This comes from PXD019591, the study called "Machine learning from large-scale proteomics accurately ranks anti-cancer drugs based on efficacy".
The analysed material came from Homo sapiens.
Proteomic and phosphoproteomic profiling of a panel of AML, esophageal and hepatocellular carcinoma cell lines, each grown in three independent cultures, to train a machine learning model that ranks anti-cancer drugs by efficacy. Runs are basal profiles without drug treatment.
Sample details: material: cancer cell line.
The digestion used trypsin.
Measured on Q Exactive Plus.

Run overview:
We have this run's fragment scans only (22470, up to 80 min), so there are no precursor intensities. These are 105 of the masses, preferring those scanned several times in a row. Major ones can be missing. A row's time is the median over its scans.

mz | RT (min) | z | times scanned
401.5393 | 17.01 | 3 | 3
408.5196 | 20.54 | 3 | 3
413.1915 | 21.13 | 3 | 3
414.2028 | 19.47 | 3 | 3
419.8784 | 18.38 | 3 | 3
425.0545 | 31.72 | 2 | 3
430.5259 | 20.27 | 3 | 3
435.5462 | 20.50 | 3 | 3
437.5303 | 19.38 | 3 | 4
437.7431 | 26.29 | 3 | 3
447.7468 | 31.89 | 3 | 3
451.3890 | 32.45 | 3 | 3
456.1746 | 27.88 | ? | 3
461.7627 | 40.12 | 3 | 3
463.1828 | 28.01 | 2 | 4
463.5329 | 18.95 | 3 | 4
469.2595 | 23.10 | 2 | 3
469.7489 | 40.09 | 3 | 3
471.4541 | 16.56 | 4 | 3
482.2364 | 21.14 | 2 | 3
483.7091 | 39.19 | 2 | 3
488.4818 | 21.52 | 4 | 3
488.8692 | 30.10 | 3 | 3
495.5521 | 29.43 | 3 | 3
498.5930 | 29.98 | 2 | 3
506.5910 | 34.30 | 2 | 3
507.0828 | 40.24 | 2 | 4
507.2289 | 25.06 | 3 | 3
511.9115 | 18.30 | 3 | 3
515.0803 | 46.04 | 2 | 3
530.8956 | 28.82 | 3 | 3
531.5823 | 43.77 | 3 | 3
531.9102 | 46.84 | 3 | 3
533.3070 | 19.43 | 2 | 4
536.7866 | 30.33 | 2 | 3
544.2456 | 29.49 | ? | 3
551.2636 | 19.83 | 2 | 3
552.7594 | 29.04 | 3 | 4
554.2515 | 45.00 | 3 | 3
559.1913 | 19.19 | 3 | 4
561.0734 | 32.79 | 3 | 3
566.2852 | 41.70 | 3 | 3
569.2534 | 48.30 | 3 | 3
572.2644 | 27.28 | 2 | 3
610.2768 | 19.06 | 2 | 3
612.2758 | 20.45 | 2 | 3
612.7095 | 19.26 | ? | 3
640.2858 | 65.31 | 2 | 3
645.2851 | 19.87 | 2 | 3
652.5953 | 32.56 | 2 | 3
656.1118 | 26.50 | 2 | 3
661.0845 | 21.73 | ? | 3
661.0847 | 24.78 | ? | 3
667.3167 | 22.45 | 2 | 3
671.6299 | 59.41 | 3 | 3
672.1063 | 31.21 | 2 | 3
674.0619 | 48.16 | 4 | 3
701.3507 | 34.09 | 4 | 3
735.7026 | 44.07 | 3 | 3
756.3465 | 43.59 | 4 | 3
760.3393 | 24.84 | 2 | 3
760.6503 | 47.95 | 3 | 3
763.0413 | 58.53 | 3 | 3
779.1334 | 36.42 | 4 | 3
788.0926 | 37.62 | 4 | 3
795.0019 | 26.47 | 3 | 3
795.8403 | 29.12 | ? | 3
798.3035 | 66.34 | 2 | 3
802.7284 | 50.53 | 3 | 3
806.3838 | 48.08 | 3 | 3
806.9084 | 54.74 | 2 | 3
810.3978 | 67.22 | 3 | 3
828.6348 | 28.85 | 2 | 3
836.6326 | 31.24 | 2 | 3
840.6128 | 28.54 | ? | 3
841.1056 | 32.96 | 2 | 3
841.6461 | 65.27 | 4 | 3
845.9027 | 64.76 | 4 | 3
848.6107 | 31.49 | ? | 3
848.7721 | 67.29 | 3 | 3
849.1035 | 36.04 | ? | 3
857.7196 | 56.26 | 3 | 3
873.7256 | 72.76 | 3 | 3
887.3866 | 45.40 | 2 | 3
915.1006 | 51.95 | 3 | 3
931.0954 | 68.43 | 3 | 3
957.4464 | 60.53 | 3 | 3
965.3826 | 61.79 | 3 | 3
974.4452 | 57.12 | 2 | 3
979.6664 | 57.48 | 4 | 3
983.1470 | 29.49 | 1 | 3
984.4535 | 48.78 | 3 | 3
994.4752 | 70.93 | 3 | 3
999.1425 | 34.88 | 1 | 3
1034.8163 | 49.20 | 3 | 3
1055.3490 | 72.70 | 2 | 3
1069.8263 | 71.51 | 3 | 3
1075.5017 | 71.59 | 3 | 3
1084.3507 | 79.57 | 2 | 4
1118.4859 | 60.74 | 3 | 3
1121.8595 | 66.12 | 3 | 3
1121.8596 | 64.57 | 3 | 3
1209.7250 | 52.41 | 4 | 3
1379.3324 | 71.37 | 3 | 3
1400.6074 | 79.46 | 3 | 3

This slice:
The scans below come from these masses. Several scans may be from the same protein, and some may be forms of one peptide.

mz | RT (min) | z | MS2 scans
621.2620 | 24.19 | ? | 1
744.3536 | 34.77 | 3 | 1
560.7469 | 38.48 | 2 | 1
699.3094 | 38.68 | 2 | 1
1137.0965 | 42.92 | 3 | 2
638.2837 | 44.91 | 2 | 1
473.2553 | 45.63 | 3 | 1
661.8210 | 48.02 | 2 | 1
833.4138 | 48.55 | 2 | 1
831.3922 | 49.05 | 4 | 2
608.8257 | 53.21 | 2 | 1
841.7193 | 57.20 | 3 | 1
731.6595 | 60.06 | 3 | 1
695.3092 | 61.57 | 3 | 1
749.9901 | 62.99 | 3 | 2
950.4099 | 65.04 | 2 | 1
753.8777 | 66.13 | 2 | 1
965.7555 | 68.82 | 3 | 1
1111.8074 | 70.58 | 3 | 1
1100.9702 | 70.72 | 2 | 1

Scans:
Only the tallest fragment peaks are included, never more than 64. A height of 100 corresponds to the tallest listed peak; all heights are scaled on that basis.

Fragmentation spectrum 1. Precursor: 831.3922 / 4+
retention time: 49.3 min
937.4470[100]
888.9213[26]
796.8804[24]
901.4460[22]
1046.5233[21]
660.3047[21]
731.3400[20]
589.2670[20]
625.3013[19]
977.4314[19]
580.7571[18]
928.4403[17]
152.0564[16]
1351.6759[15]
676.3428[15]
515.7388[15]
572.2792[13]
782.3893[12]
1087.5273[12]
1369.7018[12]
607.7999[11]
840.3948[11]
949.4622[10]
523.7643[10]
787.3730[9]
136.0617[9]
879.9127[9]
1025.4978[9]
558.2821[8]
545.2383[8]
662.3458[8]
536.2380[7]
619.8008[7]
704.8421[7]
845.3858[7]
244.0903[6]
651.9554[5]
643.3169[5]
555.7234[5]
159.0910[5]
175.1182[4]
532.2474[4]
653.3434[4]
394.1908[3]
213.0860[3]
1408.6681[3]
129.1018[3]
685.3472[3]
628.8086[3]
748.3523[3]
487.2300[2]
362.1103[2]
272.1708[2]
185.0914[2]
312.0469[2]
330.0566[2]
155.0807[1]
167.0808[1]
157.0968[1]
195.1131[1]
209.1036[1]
Interpretation: KKGDGVLDS(ph)PDSGLPPSPSPSHWGLAAGGGGGER (0.65); else KKGDGVLDSPDS(ph)GLPPSPSPSHWGLAAGGGGGER (0.15); else KKGDGVLDSPDSGLPPS(ph)PSPSHWGLAAGGGGGER (0.05)
Protein: Refilin-B (RFLNB, Q8N5W9)
Fragment matches for the first candidate:
937.4470[100] y20++
888.9213[26] y19++
796.8804[24] y17++
901.4460[22] y11
1046.5233[21] none
660.3047[21] y8
731.3400[20] y9
589.2670[20] y7
625.3013[19] y20+++
977.4314[19] none
580.7571[18] none
928.4403[17] y20-H2O++
152.0564[16] none
1351.6759[15] b14-H3PO4
676.3428[15] b14-H3PO4++
515.7388[15] none
572.2792[13] none
782.3893[12] none
1087.5273[12] y12
1369.7018[12] none
607.7999[11] none
840.3948[11] y18++
949.4622[10] none
523.7643[10] none
787.3730[9] none
136.0617[9] none
879.9127[9] y19-H2O++
1025.4978[9] none
558.2821[8] none
545.2383[8] none
662.3458[8] none
536.2380[7] none
619.8008[7] b13-H3PO4++
704.8421[7] y15++
845.3858[7] none
244.0903[6] internal GGE
651.9554[5] none
643.3169[5] none
555.7234[5] none
159.0910[5] immonium W
175.1182[4] y1
532.2474[4] y6
653.3434[4] none
394.1908[3] none
213.0860[3] internal PD
1408.6681[3] y15
129.1018[3] b2++
685.3472[3] none
628.8086[3] none
748.3523[3] y16++
487.2300[2] none
362.1103[2] none
272.1708[2] none
185.0914[2] internal PS
312.0469[2] none
330.0566[2] none
155.0807[1] none
167.0808[1] internal PS-H2O
157.0968[1] internal GV
195.1131[1] internal PP
209.1036[1] none

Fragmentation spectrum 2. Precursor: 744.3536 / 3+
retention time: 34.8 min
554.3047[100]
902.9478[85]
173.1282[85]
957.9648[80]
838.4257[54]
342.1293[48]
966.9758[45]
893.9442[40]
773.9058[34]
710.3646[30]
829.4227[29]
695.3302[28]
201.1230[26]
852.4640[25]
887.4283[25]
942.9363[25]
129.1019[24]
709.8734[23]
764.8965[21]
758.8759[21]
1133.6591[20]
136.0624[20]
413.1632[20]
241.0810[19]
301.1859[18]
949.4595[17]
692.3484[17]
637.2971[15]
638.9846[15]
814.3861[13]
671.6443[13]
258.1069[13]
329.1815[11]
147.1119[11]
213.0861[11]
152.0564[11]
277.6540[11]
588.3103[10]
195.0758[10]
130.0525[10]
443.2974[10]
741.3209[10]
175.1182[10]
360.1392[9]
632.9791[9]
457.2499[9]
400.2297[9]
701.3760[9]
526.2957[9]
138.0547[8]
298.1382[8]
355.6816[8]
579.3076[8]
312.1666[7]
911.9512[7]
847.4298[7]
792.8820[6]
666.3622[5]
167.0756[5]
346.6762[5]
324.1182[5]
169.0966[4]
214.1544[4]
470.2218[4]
Interpretation: SLQEEQSRPPTAVSS(ph)PGGPAR (0.85); else SLQEEQSRPPTAVS(ph)SPGGPAR (0.15)
Protein: Kanadaptin (SLC4A1AP, Q9BWU0)
Fragment matches for the first candidate:
554.3047[100] y6
902.9478[85] y18-H3PO4++
173.1282[85] a2
957.9648[80] none
838.4257[54] y17-H3PO4++
342.1293[48] none
966.9758[45] y19-H3PO4++
893.9442[40] none
773.9058[34] y16-H3PO4++
710.3646[30] y8-H3PO4
829.4227[29] none
695.3302[28] none
201.1230[26] b2
852.4640[25] none
887.4283[25] y17++
942.9363[25] y18-H2O++
129.1019[24] none
709.8734[23] y15-H3PO4++
764.8965[21] none
758.8759[21] y15++
1133.6591[20] none
136.0624[20] none
413.1632[20] none
241.0810[19] none
301.1859[18] a3
949.4595[17] none
692.3484[17] none
637.2971[15] y13++
638.9846[15] none
814.3861[13] y16-NH3++
671.6443[13] none
258.1069[13] internal QE
329.1815[11] b3
147.1119[11] none
213.0861[11] none
152.0564[11] none
277.6540[11] y6++
588.3103[10] y13-H3PO4++
195.0758[10] none
130.0525[10] none
443.2974[10] none
741.3209[10] none
175.1182[10] y1
360.1392[9] none
632.9791[9] none
457.2499[9] y5
400.2297[9] y4
701.3760[9] none
526.2957[9] none
138.0547[8] none
298.1382[8] none
355.6816[8] y8-H3PO4++
579.3076[8] none
312.1666[7] y7-H3PO4++
911.9512[7] none
847.4298[7] none
792.8820[6] none
666.3622[5] y14-H3PO4++
167.0756[5] none
346.6762[5] none
324.1182[5] none
169.0966[4] internal PA
214.1544[4] none
470.2218[4] none

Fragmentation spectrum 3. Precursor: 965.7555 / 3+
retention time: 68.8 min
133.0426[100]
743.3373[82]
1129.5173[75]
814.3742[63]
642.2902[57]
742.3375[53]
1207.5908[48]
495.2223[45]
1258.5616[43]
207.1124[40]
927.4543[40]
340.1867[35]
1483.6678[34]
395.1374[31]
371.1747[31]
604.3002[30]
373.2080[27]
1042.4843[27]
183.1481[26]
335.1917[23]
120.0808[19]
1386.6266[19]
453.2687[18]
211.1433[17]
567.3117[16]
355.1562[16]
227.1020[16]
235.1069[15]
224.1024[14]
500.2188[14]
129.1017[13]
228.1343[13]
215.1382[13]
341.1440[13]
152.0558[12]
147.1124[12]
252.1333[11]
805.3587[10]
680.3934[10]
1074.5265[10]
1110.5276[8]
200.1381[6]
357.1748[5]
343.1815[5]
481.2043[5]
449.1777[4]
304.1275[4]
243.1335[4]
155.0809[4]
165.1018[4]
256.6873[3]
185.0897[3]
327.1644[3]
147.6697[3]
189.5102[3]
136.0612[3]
Interpretation: SFC(cam)PIELNINGS(ph)PGAESDLATFC(cam)TSK (0.99)
Protein: Histone-lysine N-methyltransferase SETD2 (SETD2, Q9BYW2)
Fragment matches:
133.0426[100] immonium C(cam)
743.3373[82] y6
1129.5173[75] y10
814.3742[63] y7
642.2902[57] y5
742.3375[53] y14++
1207.5908[48] none
495.2223[45] y4
1258.5616[43] y11
207.1124[40] a2
927.4543[40] y8
340.1867[35] internal PIE
1483.6678[34] y14
395.1374[31] b3
371.1747[31] internal C(cam)PI
604.3002[30] none
373.2080[27] none
1042.4843[27] y9
183.1481[26] internal PI-CO
335.1917[23] y3
120.0808[19] immonium F
1386.6266[19] y13
453.2687[18] internal PIEL
211.1433[17] internal PI
567.3117[16] internal PIELN
355.1562[16] none
227.1020[16] none
235.1069[15] b2
224.1024[14] none
500.2188[14] internal C(cam)PIE
129.1017[13] y1-H2O
228.1343[13] internal LN
215.1382[13] internal IE-CO
341.1440[13] none
152.0558[12] none
147.1124[12] y1
252.1333[11] none
805.3587[10] y16-H3PO4++
680.3934[10] internal PIELNI
1074.5265[10] b9
1110.5276[8] none
200.1381[6] internal LN-CO
357.1748[5] internal ELN
343.1815[5] none
481.2043[5] none
449.1777[4] none
304.1275[4] none
243.1335[4] internal IE
155.0809[4] internal PG
165.1018[4] none
256.6873[3] none
185.0897[3] none
327.1644[3] none
147.6697[3] none
189.5102[3] none
136.0612[3] none

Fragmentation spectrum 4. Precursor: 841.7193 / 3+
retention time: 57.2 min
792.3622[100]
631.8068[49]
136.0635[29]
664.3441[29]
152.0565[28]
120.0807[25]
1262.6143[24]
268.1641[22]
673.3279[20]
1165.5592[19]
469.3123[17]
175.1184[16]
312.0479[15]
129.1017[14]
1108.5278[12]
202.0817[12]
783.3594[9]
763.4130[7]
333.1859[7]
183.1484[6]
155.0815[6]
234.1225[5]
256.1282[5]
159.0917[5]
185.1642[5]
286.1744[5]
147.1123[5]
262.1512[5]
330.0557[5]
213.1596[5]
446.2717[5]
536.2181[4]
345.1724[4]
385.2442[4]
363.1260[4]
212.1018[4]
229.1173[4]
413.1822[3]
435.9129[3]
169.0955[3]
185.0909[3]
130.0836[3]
Interpretation: ATLVESSTSGFT(ph)PGGGGSSVSMIASR (0.50); else ATLVES(ph)STSGFTPGGGGSSVSMIASR (0.10); else ATLVESS(ph)TSGFTPGGGGSSVSMIASR (0.10); else ATLVESSTS(ph)GFTPGGGGSSVSMIASR (0.10)
Protein: Nuclear autoantigenic sperm protein (NASP, P49321)
Fragment matches for the first candidate:
792.3622[100] none
631.8068[49] y14++
136.0635[29] none
664.3441[29] y6
152.0565[28] none
120.0807[25] immonium F
1262.6143[24] y14
268.1641[22] b3-H2O
673.3279[20] y15-H3PO4++
1165.5592[19] y13
469.3123[17] none
175.1184[16] y1
312.0479[15] none
129.1017[14] none
1108.5278[12] y12
202.0817[12] internal GGS
783.3594[9] none
763.4130[7] y7
333.1859[7] y3
183.1484[6] none
155.0815[6] b2-H2O
234.1225[5] none
256.1282[5] none
159.0917[5] none
185.1642[5] internal LV-CO
286.1744[5] b3
147.1123[5] none
262.1512[5] y2
330.0557[5] none
213.1596[5] internal LV
446.2717[5] y4
536.2181[4] none
345.1724[4] none
385.2442[4] b4
363.1260[4] none
212.1018[4] internal PGG
229.1173[4] internal VE
413.1822[3] none
435.9129[3] none
169.0955[3] none
185.0909[3] none
130.0836[3] none

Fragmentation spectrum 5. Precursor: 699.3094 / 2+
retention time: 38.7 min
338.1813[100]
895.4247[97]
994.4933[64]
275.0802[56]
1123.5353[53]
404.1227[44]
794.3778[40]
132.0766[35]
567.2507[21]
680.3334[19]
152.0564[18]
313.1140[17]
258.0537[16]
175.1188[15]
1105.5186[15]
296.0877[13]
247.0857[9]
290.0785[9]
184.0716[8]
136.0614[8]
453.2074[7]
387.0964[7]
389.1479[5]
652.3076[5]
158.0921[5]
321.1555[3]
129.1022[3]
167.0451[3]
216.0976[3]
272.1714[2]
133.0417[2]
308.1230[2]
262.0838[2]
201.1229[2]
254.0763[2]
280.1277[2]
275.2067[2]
Interpretation: NC(cam)EVTNLNDYR (0.99)
Protein: Acidic leucine-rich nuclear phosphoprotein 32 family member A (ANP32A, P39687) (or a close relative)
Fragment matches:
338.1813[100] y2
895.4247[97] y7
994.4933[64] y8
275.0802[56] b2
1123.5353[53] y9
404.1227[44] b3
794.3778[40] y6
132.0766[35] none
567.2507[21] y4
680.3334[19] y5
152.0564[18] none
313.1140[17] none
258.0537[16] b2-NH3
175.1188[15] y1
1105.5186[15] y9-H2O
296.0877[13] none
247.0857[9] a2
290.0785[9] internal C(cam)E
184.0716[8] none
136.0614[8] none
453.2074[7] y3
387.0964[7] b3-NH3
389.1479[5] internal C(cam)EV
652.3076[5] none
158.0921[5] y1-NH3
321.1555[3] y2-NH3
129.1022[3] none
167.0451[3] none
216.0976[3] internal TN
272.1714[2] none
133.0417[2] immonium C(cam)
308.1230[2] none
262.0838[2] internal C(cam)E-CO
201.1229[2] internal VT
254.0763[2] none
280.1277[2] none
275.2067[2] none

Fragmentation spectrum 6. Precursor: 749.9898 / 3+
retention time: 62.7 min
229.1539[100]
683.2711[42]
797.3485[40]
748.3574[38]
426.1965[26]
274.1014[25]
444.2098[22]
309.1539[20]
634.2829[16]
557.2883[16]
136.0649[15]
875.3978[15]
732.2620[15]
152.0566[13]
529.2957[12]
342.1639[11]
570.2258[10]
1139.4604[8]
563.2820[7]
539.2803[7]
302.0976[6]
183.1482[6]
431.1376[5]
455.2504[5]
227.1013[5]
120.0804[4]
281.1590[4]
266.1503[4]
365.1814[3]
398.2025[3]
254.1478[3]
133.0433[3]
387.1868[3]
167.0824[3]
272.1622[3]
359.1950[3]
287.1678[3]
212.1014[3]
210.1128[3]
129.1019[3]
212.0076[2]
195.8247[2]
Interpretation: ADT(ph)KAQTDIDSPQNLVT(ph)DR (0.35); else ADTKAQT(ph)DIDSPQNLVT(ph)DR (0.25); else ADTKAQTDIDS(ph)PQNLVT(ph)DR (0.15); else ADT(ph)KAQTDIDS(ph)PQNLVTDR (0.05)
Protein: Tenascin-N (TNN, Q9UQP3)
Fragment matches for the first candidate:
229.1539[100] none
683.2711[42] none
797.3485[40] y6
748.3574[38] none
426.1965[26] none
274.1014[25] none
444.2098[22] none
309.1539[20] none
634.2829[16] none
557.2883[16] none
136.0649[15] none
875.3978[15] none
732.2620[15] none
152.0566[13] none
529.2957[12] none
342.1639[11] y5++
570.2258[10] y4
1139.4604[8] b10
563.2820[7] none
539.2803[7] none
302.0976[6] none
183.1482[6] none
431.1376[5] none
455.2504[5] none
227.1013[5] none
120.0804[4] none
281.1590[4] none
266.1503[4] none
365.1814[3] none
398.2025[3] b4-H3PO4
254.1478[3] none
133.0433[3] none
387.1868[3] none
167.0824[3] none
272.1622[3] none
359.1950[3] none
287.1678[3] none
212.1014[3] none
210.1128[3] none
129.1019[3] none
212.0076[2] none
195.8247[2] none

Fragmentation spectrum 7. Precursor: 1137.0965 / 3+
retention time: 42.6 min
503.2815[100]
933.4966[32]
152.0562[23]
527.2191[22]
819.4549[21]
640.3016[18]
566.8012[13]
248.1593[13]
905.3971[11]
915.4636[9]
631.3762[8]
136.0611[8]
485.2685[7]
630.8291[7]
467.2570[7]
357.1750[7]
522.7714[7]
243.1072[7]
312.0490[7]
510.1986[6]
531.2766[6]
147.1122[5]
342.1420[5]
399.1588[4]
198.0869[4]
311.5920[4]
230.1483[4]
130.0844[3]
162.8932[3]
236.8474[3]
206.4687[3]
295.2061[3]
Interpretation: GTGS(ph)GGQLQDLDC(cam)SS(ph)S(ph)DDEGAAQNSTKPSATK (0.15); else GTGS(ph)GGQLQDLDC(cam)S(ph)SS(ph)DDEGAAQNSTKPSATK (0.15); else GTGS(ph)GGQLQDLDC(cam)S(ph)S(ph)SDDEGAAQNSTKPSATK (0.15); else GT(ph)GSGGQLQDLDC(cam)SS(ph)S(ph)DDEGAAQNSTKPSATK (0.15)
Protein: Signal recognition particle receptor subunit alpha (SRPRA, P08240), if the peptide is right
Fragment matches for the first candidate:
503.2815[100] y5
933.4966[32] y9
152.0562[23] none
527.2191[22] b7-H3PO4
819.4549[21] y8
640.3016[18] b8-H3PO4
566.8012[13] y11++
248.1593[13] y2
905.3971[11] none
915.4636[9] none
631.3762[8] y6
136.0611[8] none
485.2685[7] y5-H2O
630.8291[7] y13++
467.2570[7] y9++
357.1750[7] internal LQD
522.7714[7] y10-NH3++
243.1072[7] internal QN
312.0490[7] none
510.1986[6] none
531.2766[6] y10++
147.1122[5] y1
342.1420[5] b5-H3PO4
399.1588[4] b6-H3PO4
198.0869[4] b3-H2O
311.5920[4] none
230.1483[4] y2-H2O
130.0844[3] y1-NH3
162.8932[3] none
236.8474[3] none
206.4687[3] none
295.2061[3] none

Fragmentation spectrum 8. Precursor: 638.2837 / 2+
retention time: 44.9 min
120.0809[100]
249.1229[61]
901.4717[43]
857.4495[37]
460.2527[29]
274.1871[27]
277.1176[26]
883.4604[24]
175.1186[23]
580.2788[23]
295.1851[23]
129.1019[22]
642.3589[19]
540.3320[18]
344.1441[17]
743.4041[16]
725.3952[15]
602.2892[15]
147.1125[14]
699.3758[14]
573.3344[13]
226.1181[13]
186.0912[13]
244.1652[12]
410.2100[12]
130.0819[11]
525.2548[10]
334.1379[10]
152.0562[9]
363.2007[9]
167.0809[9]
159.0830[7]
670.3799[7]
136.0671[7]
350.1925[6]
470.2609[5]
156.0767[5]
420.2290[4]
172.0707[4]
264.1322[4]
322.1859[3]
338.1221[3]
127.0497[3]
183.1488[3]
Interpretation: FEGTTS(ph)LGEVR (0.95)
Protein: Vacuolar protein sorting-associated protein 26B (VPS26B, Q4G0F5)
Fragment matches:
120.0809[100] immonium F
249.1229[61] a2
901.4717[43] y9-H3PO4
857.4495[37] none
460.2527[29] y4
274.1871[27] y2
277.1176[26] b2
883.4604[24] none
175.1186[23] y1
580.2788[23] none
295.1851[23] none
129.1019[22] none
642.3589[19] y6-H3PO4
540.3320[18] none
344.1441[17] none
743.4041[16] y7-H3PO4
725.3952[15] none
602.2892[15] none
147.1125[14] none
699.3758[14] none
573.3344[13] y5
226.1181[13] none
186.0912[13] none
244.1652[12] none
410.2100[12] none
130.0819[11] none
525.2548[10] none
334.1379[10] b3
152.0562[9] none
363.2007[9] none
167.0809[9] none
159.0830[7] none
670.3799[7] none
136.0671[7] none
350.1925[6] none
470.2609[5] none
156.0767[5] none
420.2290[4] none
172.0707[4] none
264.1322[4] none
322.1859[3] none
338.1221[3] none
127.0497[3] none
183.1488[3] none

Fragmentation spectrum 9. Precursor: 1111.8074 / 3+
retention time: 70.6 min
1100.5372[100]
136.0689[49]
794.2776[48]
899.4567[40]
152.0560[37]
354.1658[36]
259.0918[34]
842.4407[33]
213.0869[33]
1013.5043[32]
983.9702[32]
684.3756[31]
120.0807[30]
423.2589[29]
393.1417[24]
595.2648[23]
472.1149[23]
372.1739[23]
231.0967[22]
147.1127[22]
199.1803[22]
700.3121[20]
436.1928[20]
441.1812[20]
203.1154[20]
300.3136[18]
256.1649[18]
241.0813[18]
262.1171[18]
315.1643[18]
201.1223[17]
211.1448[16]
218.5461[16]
Interpretation: EELLDGEDY(ph)NFLQGASDQESNGSANFYIK (0.50); else EELLDGEDYNFLQGAS(ph)DQESNGSANFYIK (0.40)
Protein: MBT domain-containing protein 1 (MBTD1, Q05BQ5)
Fragment matches for the first candidate:
1100.5372[100] y10
136.0689[49] none
794.2776[48] none
899.4567[40] y8
152.0560[37] none
354.1658[36] b3-H2O
259.0918[34] b2
842.4407[33] y7
213.0869[33] none
1013.5043[32] y9
983.9702[32] none
684.3756[31] y5
120.0807[30] immonium F
423.2589[29] y3
393.1417[24] none
595.2648[23] none
472.1149[23] none
372.1739[23] b3
231.0967[22] a2
147.1127[22] y1
199.1803[22] none
700.3121[20] none
436.1928[20] none
441.1812[20] none
203.1154[20] none
300.3136[18] none
256.1649[18] none
241.0813[18] b2-H2O
262.1171[18] internal NF
315.1643[18] none
201.1223[17] none
211.1448[16] none
218.5461[16] none

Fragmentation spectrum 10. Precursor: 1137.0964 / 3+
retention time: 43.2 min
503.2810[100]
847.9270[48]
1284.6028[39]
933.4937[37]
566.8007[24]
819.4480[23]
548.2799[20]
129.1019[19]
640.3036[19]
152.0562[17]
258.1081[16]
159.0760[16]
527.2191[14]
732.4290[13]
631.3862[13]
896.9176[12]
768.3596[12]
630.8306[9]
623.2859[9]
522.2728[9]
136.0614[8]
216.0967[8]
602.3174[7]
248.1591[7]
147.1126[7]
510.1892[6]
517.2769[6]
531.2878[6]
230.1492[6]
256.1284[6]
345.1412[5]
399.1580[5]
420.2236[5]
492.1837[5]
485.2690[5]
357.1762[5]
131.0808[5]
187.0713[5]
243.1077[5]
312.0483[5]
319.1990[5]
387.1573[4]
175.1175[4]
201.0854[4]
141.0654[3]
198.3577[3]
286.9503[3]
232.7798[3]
Interpretation: GTGS(ph)GGQLQDLDC(cam)SS(ph)S(ph)DDEGAAQNSTKPSATK (0.30); else GTGS(ph)GGQLQDLDC(cam)S(ph)SS(ph)DDEGAAQNSTKPSATK (0.30); else GTGS(ph)GGQLQDLDC(cam)S(ph)S(ph)SDDEGAAQNSTKPSATK (0.25)
Protein: Signal recognition particle receptor subunit alpha (SRPRA, P08240)
Fragment matches for the first candidate:
503.2810[100] y5
847.9270[48] none
1284.6028[39] none
933.4937[37] y9
566.8007[24] y11++
819.4480[23] y8
548.2799[20] none
129.1019[19] y1-H2O
640.3036[19] b8-H3PO4
152.0562[17] none
258.1081[16] internal EGA
159.0760[16] b2
527.2191[14] b7-H3PO4
732.4290[13] y7
631.3862[13] y6
896.9176[12] none
768.3596[12] b9-H3PO4
630.8306[9] y13++
623.2859[9] none
522.2728[9] y10-H2O++
136.0614[8] none
216.0967[8] b3
602.3174[7] y12++
248.1591[7] y2
147.1126[7] y1
510.1892[6] none
517.2769[6] none
531.2878[6] y10++
230.1492[6] y2-H2O
256.1284[6] internal PSA
345.1412[5] none
399.1580[5] b6-H3PO4
420.2236[5] none
492.1837[5] none
485.2690[5] y5-H2O
357.1762[5] internal LQD
131.0808[5] a2
187.0713[5] internal EG
243.1077[5] internal QN
312.0483[5] none
319.1990[5] y3
387.1573[4] none
175.1175[4] none
201.0854[4] none
141.0654[3] b2-H2O
198.3577[3] none
286.9503[3] none
232.7798[3] none

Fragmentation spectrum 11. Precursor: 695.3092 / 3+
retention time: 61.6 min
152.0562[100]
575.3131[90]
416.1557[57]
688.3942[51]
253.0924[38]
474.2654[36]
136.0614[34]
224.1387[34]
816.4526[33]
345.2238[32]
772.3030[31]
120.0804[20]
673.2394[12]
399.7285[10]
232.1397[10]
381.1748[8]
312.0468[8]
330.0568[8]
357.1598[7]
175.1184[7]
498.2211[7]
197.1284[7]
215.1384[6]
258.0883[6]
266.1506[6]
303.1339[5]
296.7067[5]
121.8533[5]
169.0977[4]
Interpretation: DHYPC(cam)VSS(ph)LEQLTELGR (0.65); else DHYPC(cam)VS(ph)SLEQLTELGR (0.35)
Protein: Cytoskeleton-associated protein 2 (CKAP2, Q8WWK9)
Fragment matches for the first candidate:
152.0562[100] none
575.3131[90] y5
416.1557[57] b3
688.3942[51] y6
253.0924[38] b2
474.2654[36] y4
136.0614[34] none
224.1387[34] none
816.4526[33] y7
345.2238[32] y3
772.3030[31] b6
120.0804[20] none
673.2394[12] b5
399.7285[10] y7-H2O++
232.1397[10] y2
381.1748[8] none
312.0468[8] none
330.0568[8] none
357.1598[7] internal PC(cam)V
175.1184[7] y1
498.2211[7] none
197.1284[7] internal LT-H2O
215.1384[6] internal LT
258.0883[6] internal PC(cam)
266.1506[6] none
303.1339[5] none
296.7067[5] none
121.8533[5] none
169.0977[4] none

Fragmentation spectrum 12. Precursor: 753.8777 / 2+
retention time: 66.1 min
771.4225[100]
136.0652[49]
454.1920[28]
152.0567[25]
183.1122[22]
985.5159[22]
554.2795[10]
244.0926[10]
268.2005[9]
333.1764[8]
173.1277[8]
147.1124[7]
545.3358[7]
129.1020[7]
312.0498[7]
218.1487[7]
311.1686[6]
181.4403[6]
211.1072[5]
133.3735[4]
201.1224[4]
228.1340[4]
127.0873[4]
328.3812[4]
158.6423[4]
Interpretation: LS(ph)LQDVPELVDAK (0.99)
Protein: Refilin-B (RFLNB, Q8N5W9)
Fragment matches:
771.4225[100] y7
136.0652[49] none
454.1920[28] none
152.0567[25] none
183.1122[22] b2-H3PO4
985.5159[22] y9
554.2795[10] internal PELVD
244.0926[10] internal QD
268.2005[9] none
333.1764[8] y3
173.1277[8] none
147.1124[7] y1
545.3358[7] none
129.1020[7] y1-H2O
312.0498[7] none
218.1487[7] y2
311.1686[6] none
181.4403[6] none
211.1072[5] none
133.3735[4] none
201.1224[4] y2-NH3
228.1340[4] none
127.0873[4] none
328.3812[4] none
158.6423[4] none

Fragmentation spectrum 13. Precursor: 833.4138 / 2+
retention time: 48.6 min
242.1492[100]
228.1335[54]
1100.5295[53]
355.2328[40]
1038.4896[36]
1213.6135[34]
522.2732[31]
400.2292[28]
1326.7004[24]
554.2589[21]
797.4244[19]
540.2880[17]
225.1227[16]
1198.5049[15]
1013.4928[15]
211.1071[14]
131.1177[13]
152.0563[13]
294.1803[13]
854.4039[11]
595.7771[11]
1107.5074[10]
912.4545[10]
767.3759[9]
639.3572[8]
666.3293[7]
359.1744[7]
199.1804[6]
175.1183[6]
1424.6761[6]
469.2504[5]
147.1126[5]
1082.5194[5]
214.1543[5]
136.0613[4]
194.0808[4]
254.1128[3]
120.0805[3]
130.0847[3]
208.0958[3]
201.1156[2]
Interpretation: IQIISTDSAVAS(ph)PQR (0.99)
Protein: Nuclear receptor subfamily 2 group C member 2 (NR2C2, P49116)
Fragment matches:
242.1492[100] b2
228.1335[54] none
1100.5295[53] y11-H3PO4
355.2328[40] b3
1038.4896[36] none
1213.6135[34] y12-H3PO4
522.2732[31] none
400.2292[28] y3
1326.7004[24] y13-H3PO4
554.2589[21] none
797.4244[19] y8-H3PO4
540.2880[17] y5-H3PO4
225.1227[16] b2-NH3
1198.5049[15] y11
1013.4928[15] y10-H3PO4
211.1071[14] none
131.1177[13] none
152.0563[13] none
294.1803[13] none
854.4039[11] none
595.7771[11] none
1107.5074[10] none
912.4545[10] none
767.3759[9] none
639.3572[8] y6-H3PO4
666.3293[7] none
359.1744[7] none
199.1804[6] none
175.1183[6] y1
1424.6761[6] y13
469.2504[5] y4-H3PO4
147.1126[5] none
1082.5194[5] none
214.1543[5] a2
136.0613[4] none
194.0808[4] none
254.1128[3] none
120.0805[3] none
130.0847[3] none
208.0958[3] none
201.1156[2] none

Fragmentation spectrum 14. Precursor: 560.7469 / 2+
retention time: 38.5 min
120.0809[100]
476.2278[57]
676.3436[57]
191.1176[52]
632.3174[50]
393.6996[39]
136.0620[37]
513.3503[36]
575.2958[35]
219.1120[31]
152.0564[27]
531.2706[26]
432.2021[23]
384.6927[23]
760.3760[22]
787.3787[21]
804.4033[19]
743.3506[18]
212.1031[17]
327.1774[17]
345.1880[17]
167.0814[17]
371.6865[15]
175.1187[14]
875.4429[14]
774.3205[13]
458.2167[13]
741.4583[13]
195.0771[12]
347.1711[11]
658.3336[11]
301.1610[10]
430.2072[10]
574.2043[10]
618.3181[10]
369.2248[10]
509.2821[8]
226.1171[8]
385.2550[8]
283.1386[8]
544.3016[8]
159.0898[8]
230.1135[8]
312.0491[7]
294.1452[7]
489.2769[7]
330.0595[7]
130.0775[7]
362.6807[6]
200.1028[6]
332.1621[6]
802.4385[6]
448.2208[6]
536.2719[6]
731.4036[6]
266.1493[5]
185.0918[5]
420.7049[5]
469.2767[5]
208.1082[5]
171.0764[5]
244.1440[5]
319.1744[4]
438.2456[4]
Interpretation: FAQTVMTS(ph)R (0.85); else FAQTVMT(ph)SR (0.10)
Protein: Interleukin-1 receptor-associated kinase 4 (IRAK4, Q9NWZ3)
Fragment matches for the first candidate:
120.0809[100] immonium F
476.2278[57] y4-H3PO4
676.3436[57] y6-H3PO4
191.1176[52] a2
632.3174[50] none
393.6996[39] none
136.0620[37] none
513.3503[36] none
575.2958[35] y5-H3PO4
219.1120[31] b2
152.0564[27] none
531.2706[26] none
432.2021[23] none
384.6927[23] none
760.3760[22] none
787.3787[21] none
804.4033[19] y7-H3PO4
743.3506[18] none
212.1031[17] internal QT-H2O
327.1774[17] none
345.1880[17] y3-H3PO4
167.0814[17] none
371.6865[15] none
175.1187[14] y1
875.4429[14] y8-H3PO4
774.3205[13] y6
458.2167[13] none
741.4583[13] none
195.0771[12] none
347.1711[11] b3
658.3336[11] none
301.1610[10] none
430.2072[10] b4-H2O
574.2043[10] y4
618.3181[10] none
369.2248[10] none
509.2821[8] none
226.1171[8] none
385.2550[8] none
283.1386[8] none
544.3016[8] none
159.0898[8] none
230.1135[8] internal QT
312.0491[7] none
294.1452[7] none
489.2769[7] none
330.0595[7] none
130.0775[7] none
362.6807[6] none
200.1028[6] internal AQ
332.1621[6] internal TVM
802.4385[6] none
448.2208[6] b4
536.2719[6] none
731.4036[6] none
266.1493[5] none
185.0918[5] none
420.7049[5] none
469.2767[5] none
208.1082[5] none
171.0764[5] none
244.1440[5] none
319.1744[4] a3
438.2456[4] none

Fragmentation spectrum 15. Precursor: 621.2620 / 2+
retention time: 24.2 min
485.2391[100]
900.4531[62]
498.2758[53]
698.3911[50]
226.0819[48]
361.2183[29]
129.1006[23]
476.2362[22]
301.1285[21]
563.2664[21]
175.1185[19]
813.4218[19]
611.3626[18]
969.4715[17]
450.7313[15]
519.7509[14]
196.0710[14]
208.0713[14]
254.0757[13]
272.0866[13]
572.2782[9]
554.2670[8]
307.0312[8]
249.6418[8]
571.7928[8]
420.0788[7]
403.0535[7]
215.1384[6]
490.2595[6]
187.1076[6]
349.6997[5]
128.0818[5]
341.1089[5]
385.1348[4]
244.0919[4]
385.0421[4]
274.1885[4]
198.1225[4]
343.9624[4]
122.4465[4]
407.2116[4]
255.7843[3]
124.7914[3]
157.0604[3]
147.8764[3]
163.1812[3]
Interpretation: SSS(ph)SDSIHSVR (0.98)
Protein: Protein phosphatase Slingshot homolog 1 (SSH1, Q8WYL5)
Fragment matches:
485.2391[100] y9-H3PO4++
900.4531[62] y8
498.2758[53] y4
698.3911[50] y6
226.0819[48] none
361.2183[29] y3
129.1006[23] none
476.2362[22] none
301.1285[21] none
563.2664[21] none
175.1185[19] y1
813.4218[19] y7
611.3626[18] y5
969.4715[17] y9-H3PO4
450.7313[15] y8++
519.7509[14] none
196.0710[14] none
208.0713[14] none
254.0757[13] none
272.0866[13] none
572.2782[9] p-H3PO4++
554.2670[8] none
307.0312[8] none
249.6418[8] none
571.7928[8] none
420.0788[7] none
403.0535[7] none
215.1384[6] none
490.2595[6] none
187.1076[6] internal SV
349.6997[5] y6++
128.0818[5] none
341.1089[5] none
385.1348[4] none
244.0919[4] b3-H3PO4
385.0421[4] none
274.1885[4] y2
198.1225[4] none
343.9624[4] none
122.4465[4] none
407.2116[4] y7++
255.7843[3] none
124.7914[3] none
157.0604[3] b2-H2O
147.8764[3] none
163.1812[3] none

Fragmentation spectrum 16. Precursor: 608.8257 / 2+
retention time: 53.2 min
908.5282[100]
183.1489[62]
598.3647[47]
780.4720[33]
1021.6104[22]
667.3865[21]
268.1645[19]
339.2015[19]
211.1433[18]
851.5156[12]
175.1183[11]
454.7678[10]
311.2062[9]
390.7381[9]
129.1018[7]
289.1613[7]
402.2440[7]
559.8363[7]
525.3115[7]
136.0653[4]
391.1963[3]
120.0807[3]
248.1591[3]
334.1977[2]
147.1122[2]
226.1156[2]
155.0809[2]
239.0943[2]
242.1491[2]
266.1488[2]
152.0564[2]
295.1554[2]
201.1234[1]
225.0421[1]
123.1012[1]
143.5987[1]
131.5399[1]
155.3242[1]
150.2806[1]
Interpretation: PLGAIS(ph)PVLNR (0.99)
Protein: PDZ domain-containing protein 8 (PDZD8, Q8NEN9)
Fragment matches:
908.5282[100] y9-H3PO4
183.1489[62] a2
598.3647[47] y5
780.4720[33] y7-H3PO4
1021.6104[22] y10-H3PO4
667.3865[21] y6-H3PO4
268.1645[19] b3
339.2015[19] b4
211.1433[18] b2
851.5156[12] none
175.1183[11] y1
454.7678[10] y9-H3PO4++
311.2062[9] a4
390.7381[9] y7-H3PO4++
129.1018[7] none
289.1613[7] y2
402.2440[7] y3
559.8363[7] p-H3PO4++
525.3115[7] none
136.0653[4] none
391.1963[3] none
120.0807[3] none
248.1591[3] none
334.1977[2] y6-H3PO4++
147.1122[2] none
226.1156[2] none
155.0809[2] none
239.0943[2] none
242.1491[2] internal LGA
266.1488[2] none
152.0564[2] none
295.1554[2] none
201.1234[1] none
225.0421[1] none
123.1012[1] none
143.5987[1] none
131.5399[1] none
155.3242[1] none
150.2806[1] none

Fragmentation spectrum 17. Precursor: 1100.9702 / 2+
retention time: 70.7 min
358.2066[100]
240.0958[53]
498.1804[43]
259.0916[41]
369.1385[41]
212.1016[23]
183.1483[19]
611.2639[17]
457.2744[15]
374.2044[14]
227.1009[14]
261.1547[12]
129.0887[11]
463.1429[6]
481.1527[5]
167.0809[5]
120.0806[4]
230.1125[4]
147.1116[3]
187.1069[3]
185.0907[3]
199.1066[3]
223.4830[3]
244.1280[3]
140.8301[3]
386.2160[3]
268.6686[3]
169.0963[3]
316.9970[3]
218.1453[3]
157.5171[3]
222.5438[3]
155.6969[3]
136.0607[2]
Interpretation: (pyro)-QQEELPIYSS(ph)DFEDVPNK (0.35); else (pyro)-QQEELPIYS(ph)SDFEDVPNK (0.35); else (pyro)-QQEELPIY(ph)SSDFEDVPNK (0.15)
Protein: Histone-lysine N-methyltransferase SETD2 (SETD2, Q9BYW2)
Fragment matches for the first candidate:
358.2066[100] y3
240.0958[53] b2
498.1804[43] b4
259.0916[41] internal EE
369.1385[41] b3
212.1016[23] a2
183.1483[19] none
611.2639[17] b5
457.2744[15] y4
374.2044[14] internal PIY
227.1009[14] none
261.1547[12] y2
129.0887[11] none
463.1429[6] none
481.1527[5] b4-NH3
167.0809[5] none
120.0806[4] immonium F
230.1125[4] none
147.1116[3] y1
187.1069[3] none
185.0907[3] none
199.1066[3] none
223.4830[3] none
244.1280[3] y2-NH3
140.8301[3] none
386.2160[3] none
268.6686[3] none
169.0963[3] none
316.9970[3] none
218.1453[3] none
157.5171[3] none
222.5438[3] none
155.6969[3] none
136.0607[2] none

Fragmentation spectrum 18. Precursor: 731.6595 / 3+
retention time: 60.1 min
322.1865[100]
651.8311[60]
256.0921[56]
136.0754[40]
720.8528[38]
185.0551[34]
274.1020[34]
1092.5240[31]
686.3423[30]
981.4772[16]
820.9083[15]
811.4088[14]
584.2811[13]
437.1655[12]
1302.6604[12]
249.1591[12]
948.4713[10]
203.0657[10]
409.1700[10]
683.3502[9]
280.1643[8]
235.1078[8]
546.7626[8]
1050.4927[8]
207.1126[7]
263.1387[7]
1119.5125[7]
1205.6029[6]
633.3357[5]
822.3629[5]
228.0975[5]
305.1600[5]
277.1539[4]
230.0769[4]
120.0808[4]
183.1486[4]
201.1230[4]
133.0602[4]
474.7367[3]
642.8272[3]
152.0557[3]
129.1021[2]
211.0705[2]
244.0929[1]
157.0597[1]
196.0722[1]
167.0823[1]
Interpretation: DSAYISSS(ph)PLGSHQVFDFR (0.90); else DSAYIS(ph)SSPLGSHQVFDFR (0.05)
Protein: Protein TANC2 (TANC2, Q9HCD6)
Fragment matches for the first candidate:
322.1865[100] y2
651.8311[60] y11++
256.0921[56] b3-H2O
136.0754[40] immonium Y
720.8528[38] none
185.0551[34] b2-H2O
274.1020[34] b3
1092.5240[31] y9
686.3423[30] y12-H3PO4++
981.4772[16] none
820.9083[15] none
811.4088[14] y6
584.2811[13] y4
437.1655[12] b4
1302.6604[12] y11
249.1591[12] internal YI-CO
948.4713[10] y7
203.0657[10] b2
409.1700[10] a4
683.3502[9] y5
280.1643[8] none
235.1078[8] internal AY
546.7626[8] y9++
1050.4927[8] none
207.1126[7] internal AY-CO
263.1387[7] none
1119.5125[7] none
1205.6029[6] y10
633.3357[5] none
822.3629[5] y14++
228.0975[5] none
305.1600[5] y2-NH3
277.1539[4] internal YI
230.0769[4] none
120.0808[4] immonium F
183.1486[4] none
201.1230[4] internal IS
133.0602[4] none
474.7367[3] y7++
642.8272[3] y11-H2O++
152.0557[3] none
129.1021[2] none
211.0705[2] none
244.0929[1] none
157.0597[1] none
196.0722[1] none
167.0823[1] none

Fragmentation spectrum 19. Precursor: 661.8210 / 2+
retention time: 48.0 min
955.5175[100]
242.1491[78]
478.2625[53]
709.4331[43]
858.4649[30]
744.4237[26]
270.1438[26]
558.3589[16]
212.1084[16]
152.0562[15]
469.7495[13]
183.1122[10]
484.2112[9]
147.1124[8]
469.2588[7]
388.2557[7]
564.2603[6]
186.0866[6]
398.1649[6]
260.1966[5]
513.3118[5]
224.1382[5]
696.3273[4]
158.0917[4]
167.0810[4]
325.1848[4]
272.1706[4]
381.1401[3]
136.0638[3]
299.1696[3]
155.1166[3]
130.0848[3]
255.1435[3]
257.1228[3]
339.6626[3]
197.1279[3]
Interpretation: SS(ph)LPNGEGLQLK (0.50); else S(ph)SLPNGEGLQLK (0.45)
Protein: Protein phosphatase 1H (PPM1H, Q9ULR3)
Fragment matches for the first candidate:
955.5175[100] y9
242.1491[78] internal LQ
478.2625[53] y9++
709.4331[43] none
858.4649[30] y8
744.4237[26] y7
270.1438[26] b3-H3PO4
558.3589[16] y5
212.1084[16] none
152.0562[15] none
469.7495[13] y9-NH3++
183.1122[10] none
484.2112[9] none
147.1124[8] y1
469.2588[7] y9-H2O++
388.2557[7] y3
564.2603[6] none
186.0866[6] none
398.1649[6] internal PNGE
260.1966[5] y2
513.3118[5] none
224.1382[5] none
696.3273[4] none
158.0917[4] none
167.0810[4] none
325.1848[4] internal LPN
272.1706[4] none
381.1401[3] none
136.0638[3] none
299.1696[3] internal GLQ
155.1166[3] none
130.0848[3] y1-NH3
255.1435[3] none
257.1228[3] none
339.6626[3] none
197.1279[3] none

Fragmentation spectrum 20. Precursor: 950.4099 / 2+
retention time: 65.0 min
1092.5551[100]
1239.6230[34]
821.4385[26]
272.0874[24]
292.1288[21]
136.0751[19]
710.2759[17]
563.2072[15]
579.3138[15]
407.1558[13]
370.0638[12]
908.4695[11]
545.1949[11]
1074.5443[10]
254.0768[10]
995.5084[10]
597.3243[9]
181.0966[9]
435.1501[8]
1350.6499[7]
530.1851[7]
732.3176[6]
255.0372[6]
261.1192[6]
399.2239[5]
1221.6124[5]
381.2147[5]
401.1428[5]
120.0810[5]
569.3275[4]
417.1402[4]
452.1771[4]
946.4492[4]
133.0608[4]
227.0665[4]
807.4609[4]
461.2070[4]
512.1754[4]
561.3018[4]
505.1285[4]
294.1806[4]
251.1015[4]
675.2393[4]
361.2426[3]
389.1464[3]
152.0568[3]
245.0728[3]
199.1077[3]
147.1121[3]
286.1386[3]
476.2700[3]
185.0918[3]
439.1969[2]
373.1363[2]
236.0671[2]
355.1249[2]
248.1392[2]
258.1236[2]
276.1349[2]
Interpretation: SS(ph)DYQFPSSPFTDTLK (0.55); else S(ph)SDYQFPSSPFTDTLK (0.45)
Protein: Protein TASOR (TASOR, Q9UK61)
Fragment matches for the first candidate:
1092.5551[100] y10
1239.6230[34] y11
821.4385[26] y7
272.0874[24] b3-H3PO4
292.1288[21] internal YQ
136.0751[19] immonium Y
710.2759[17] b6-H3PO4
563.2072[15] b5-H3PO4
579.3138[15] none
407.1558[13] internal DYQ
370.0638[12] b3
908.4695[11] y8
545.1949[11] none
1074.5443[10] y10-H2O
254.0768[10] none
995.5084[10] y9
597.3243[9] none
181.0966[9] none
435.1501[8] b4-H3PO4
1350.6499[7] y12-NH3
530.1851[7] none
732.3176[6] none
255.0372[6] b2
261.1192[6] none
399.2239[5] none
1221.6124[5] y11-H2O
381.2147[5] none
401.1428[5] none
120.0810[5] immonium F
569.3275[4] none
417.1402[4] none
452.1771[4] none
946.4492[4] none
133.0608[4] none
227.0665[4] none
807.4609[4] none
461.2070[4] none
512.1754[4] none
561.3018[4] none
505.1285[4] none
294.1806[4] none
251.1015[4] none
675.2393[4] none
361.2426[3] y3
389.1464[3] none
152.0568[3] none
245.0728[3] none
199.1077[3] none
147.1121[3] y1
286.1386[3] none
476.2700[3] y4
185.0918[3] internal PS
439.1969[2] internal YQF
373.1363[2] none
236.0671[2] none
355.1249[2] none
248.1392[2] internal QF-CO
258.1236[2] none
276.1349[2] internal QF

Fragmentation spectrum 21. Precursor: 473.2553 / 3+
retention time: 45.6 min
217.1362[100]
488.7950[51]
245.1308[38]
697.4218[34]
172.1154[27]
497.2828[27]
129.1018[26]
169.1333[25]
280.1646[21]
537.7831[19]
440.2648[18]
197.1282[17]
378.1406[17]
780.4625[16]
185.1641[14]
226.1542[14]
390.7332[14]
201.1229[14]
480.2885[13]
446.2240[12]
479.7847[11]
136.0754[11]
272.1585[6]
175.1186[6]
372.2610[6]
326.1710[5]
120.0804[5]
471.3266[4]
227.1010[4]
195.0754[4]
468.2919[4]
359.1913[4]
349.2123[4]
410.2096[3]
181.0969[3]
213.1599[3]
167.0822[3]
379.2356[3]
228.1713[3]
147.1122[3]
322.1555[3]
Interpretation: MLVPVT(ph)PEVKPK (0.99)
Protein: High mobility group nucleosome-binding domain-containing protein 5 (HMGN5, P82970)
Fragment matches:
217.1362[100] a2
488.7950[51] y9-H3PO4++
245.1308[38] b2
697.4218[34] y6
172.1154[27] none
497.2828[27] none
129.1018[26] y1-H2O
169.1333[25] internal VP-CO
280.1646[21] none
537.7831[19] y9++
440.2648[18] y8-H3PO4++
197.1282[17] internal VP
378.1406[17] internal PVT(ph)
780.4625[16] y7-H3PO4
185.1641[14] internal LV-CO
226.1542[14] y2-H2O
390.7332[14] y7-H3PO4++
201.1229[14] none
480.2885[13] none
446.2240[12] none
479.7847[11] none
136.0754[11] none
272.1585[6] none
175.1186[6] none
372.2610[6] y3
326.1710[5] internal PEV
120.0804[5] none
471.3266[4] y4
227.1010[4] internal PE
195.0754[4] none
468.2919[4] none
359.1913[4] none
349.2123[4] y6++
410.2096[3] none
181.0969[3] none
213.1599[3] internal LV
167.0822[3] none
379.2356[3] none
228.1713[3] internal VK
147.1122[3] y1
322.1555[3] none

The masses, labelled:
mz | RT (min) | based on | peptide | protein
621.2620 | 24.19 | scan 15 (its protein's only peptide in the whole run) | SSS(ph)SDSIHSVR | SSH1 (rests on one peptide)
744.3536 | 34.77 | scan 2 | SLQEEQSRPPTAVSS(ph)PGGPAR (site uncertain) | SLC4A1AP
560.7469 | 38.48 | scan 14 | FAQTVMTS(ph)R (site uncertain) | IRAK4
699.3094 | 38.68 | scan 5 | NC(cam)EVTNLNDYR | ANP32A (or a close relative)
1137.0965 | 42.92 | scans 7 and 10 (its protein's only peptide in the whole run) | GTGS(ph)GGQLQDLDC(cam)SS(ph)S(ph)DDEGAAQNSTKPSATK (site uncertain) | SRPRA (rests on one peptide)
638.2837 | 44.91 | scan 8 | FEGTTS(ph)LGEVR | VPS26B
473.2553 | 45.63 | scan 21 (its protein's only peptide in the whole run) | MLVPVT(ph)PEVKPK | HMGN5 (rests on one peptide)
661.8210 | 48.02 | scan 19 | SS(ph)LPNGEGLQLK (site uncertain) | PPM1H
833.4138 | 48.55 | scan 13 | IQIISTDSAVAS(ph)PQR | NR2C2
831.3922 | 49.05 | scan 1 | KKGDGVLDS(ph)PDSGLPPSPSPSHWGLAAGGGGGER (site uncertain) | RFLNB
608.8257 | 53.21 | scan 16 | PLGAIS(ph)PVLNR | PDZD8
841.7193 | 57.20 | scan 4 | ATLVESSTSGFT(ph)PGGGGSSVSMIASR (site uncertain) | NASP
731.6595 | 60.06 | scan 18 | DSAYISSS(ph)PLGSHQVFDFR (site uncertain) | TANC2
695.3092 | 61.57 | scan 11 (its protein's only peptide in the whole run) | DHYPC(cam)VSS(ph)LEQLTELGR (site uncertain) | CKAP2 (rests on one peptide)
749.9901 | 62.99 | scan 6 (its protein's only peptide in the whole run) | ADT(ph)KAQTDIDSPQNLVT(ph)DR (site uncertain) | TNN (rests on one peptide)
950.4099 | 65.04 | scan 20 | SS(ph)DYQFPSSPFTDTLK (site uncertain) | TASOR
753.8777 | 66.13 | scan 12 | LS(ph)LQDVPELVDAK | RFLNB
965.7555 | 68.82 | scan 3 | SFC(cam)PIELNINGS(ph)PGAESDLATFC(cam)TSK | SETD2
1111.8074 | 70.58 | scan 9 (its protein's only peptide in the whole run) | EELLDGEDY(ph)NFLQGASDQESNGSANFYIK (site uncertain) | MBTD1 (rests on one peptide)
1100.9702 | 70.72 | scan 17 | (pyro)-QQEELPIYSS(ph)DFEDVPNK (site uncertain) | SETD2

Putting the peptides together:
- Scans 1 and 12: 2 peptides of Refilin-B (RFLNB, Q8N5W9). These scans cover residues 5-51 of its 214 residues.
- Scans 3 and 17: 2 peptides of Histone-lysine N-methyltransferase SETD2 (SETD2, Q9BYW2). These scans cover residues 665-690 and 1198-1215 of its 2564 residues.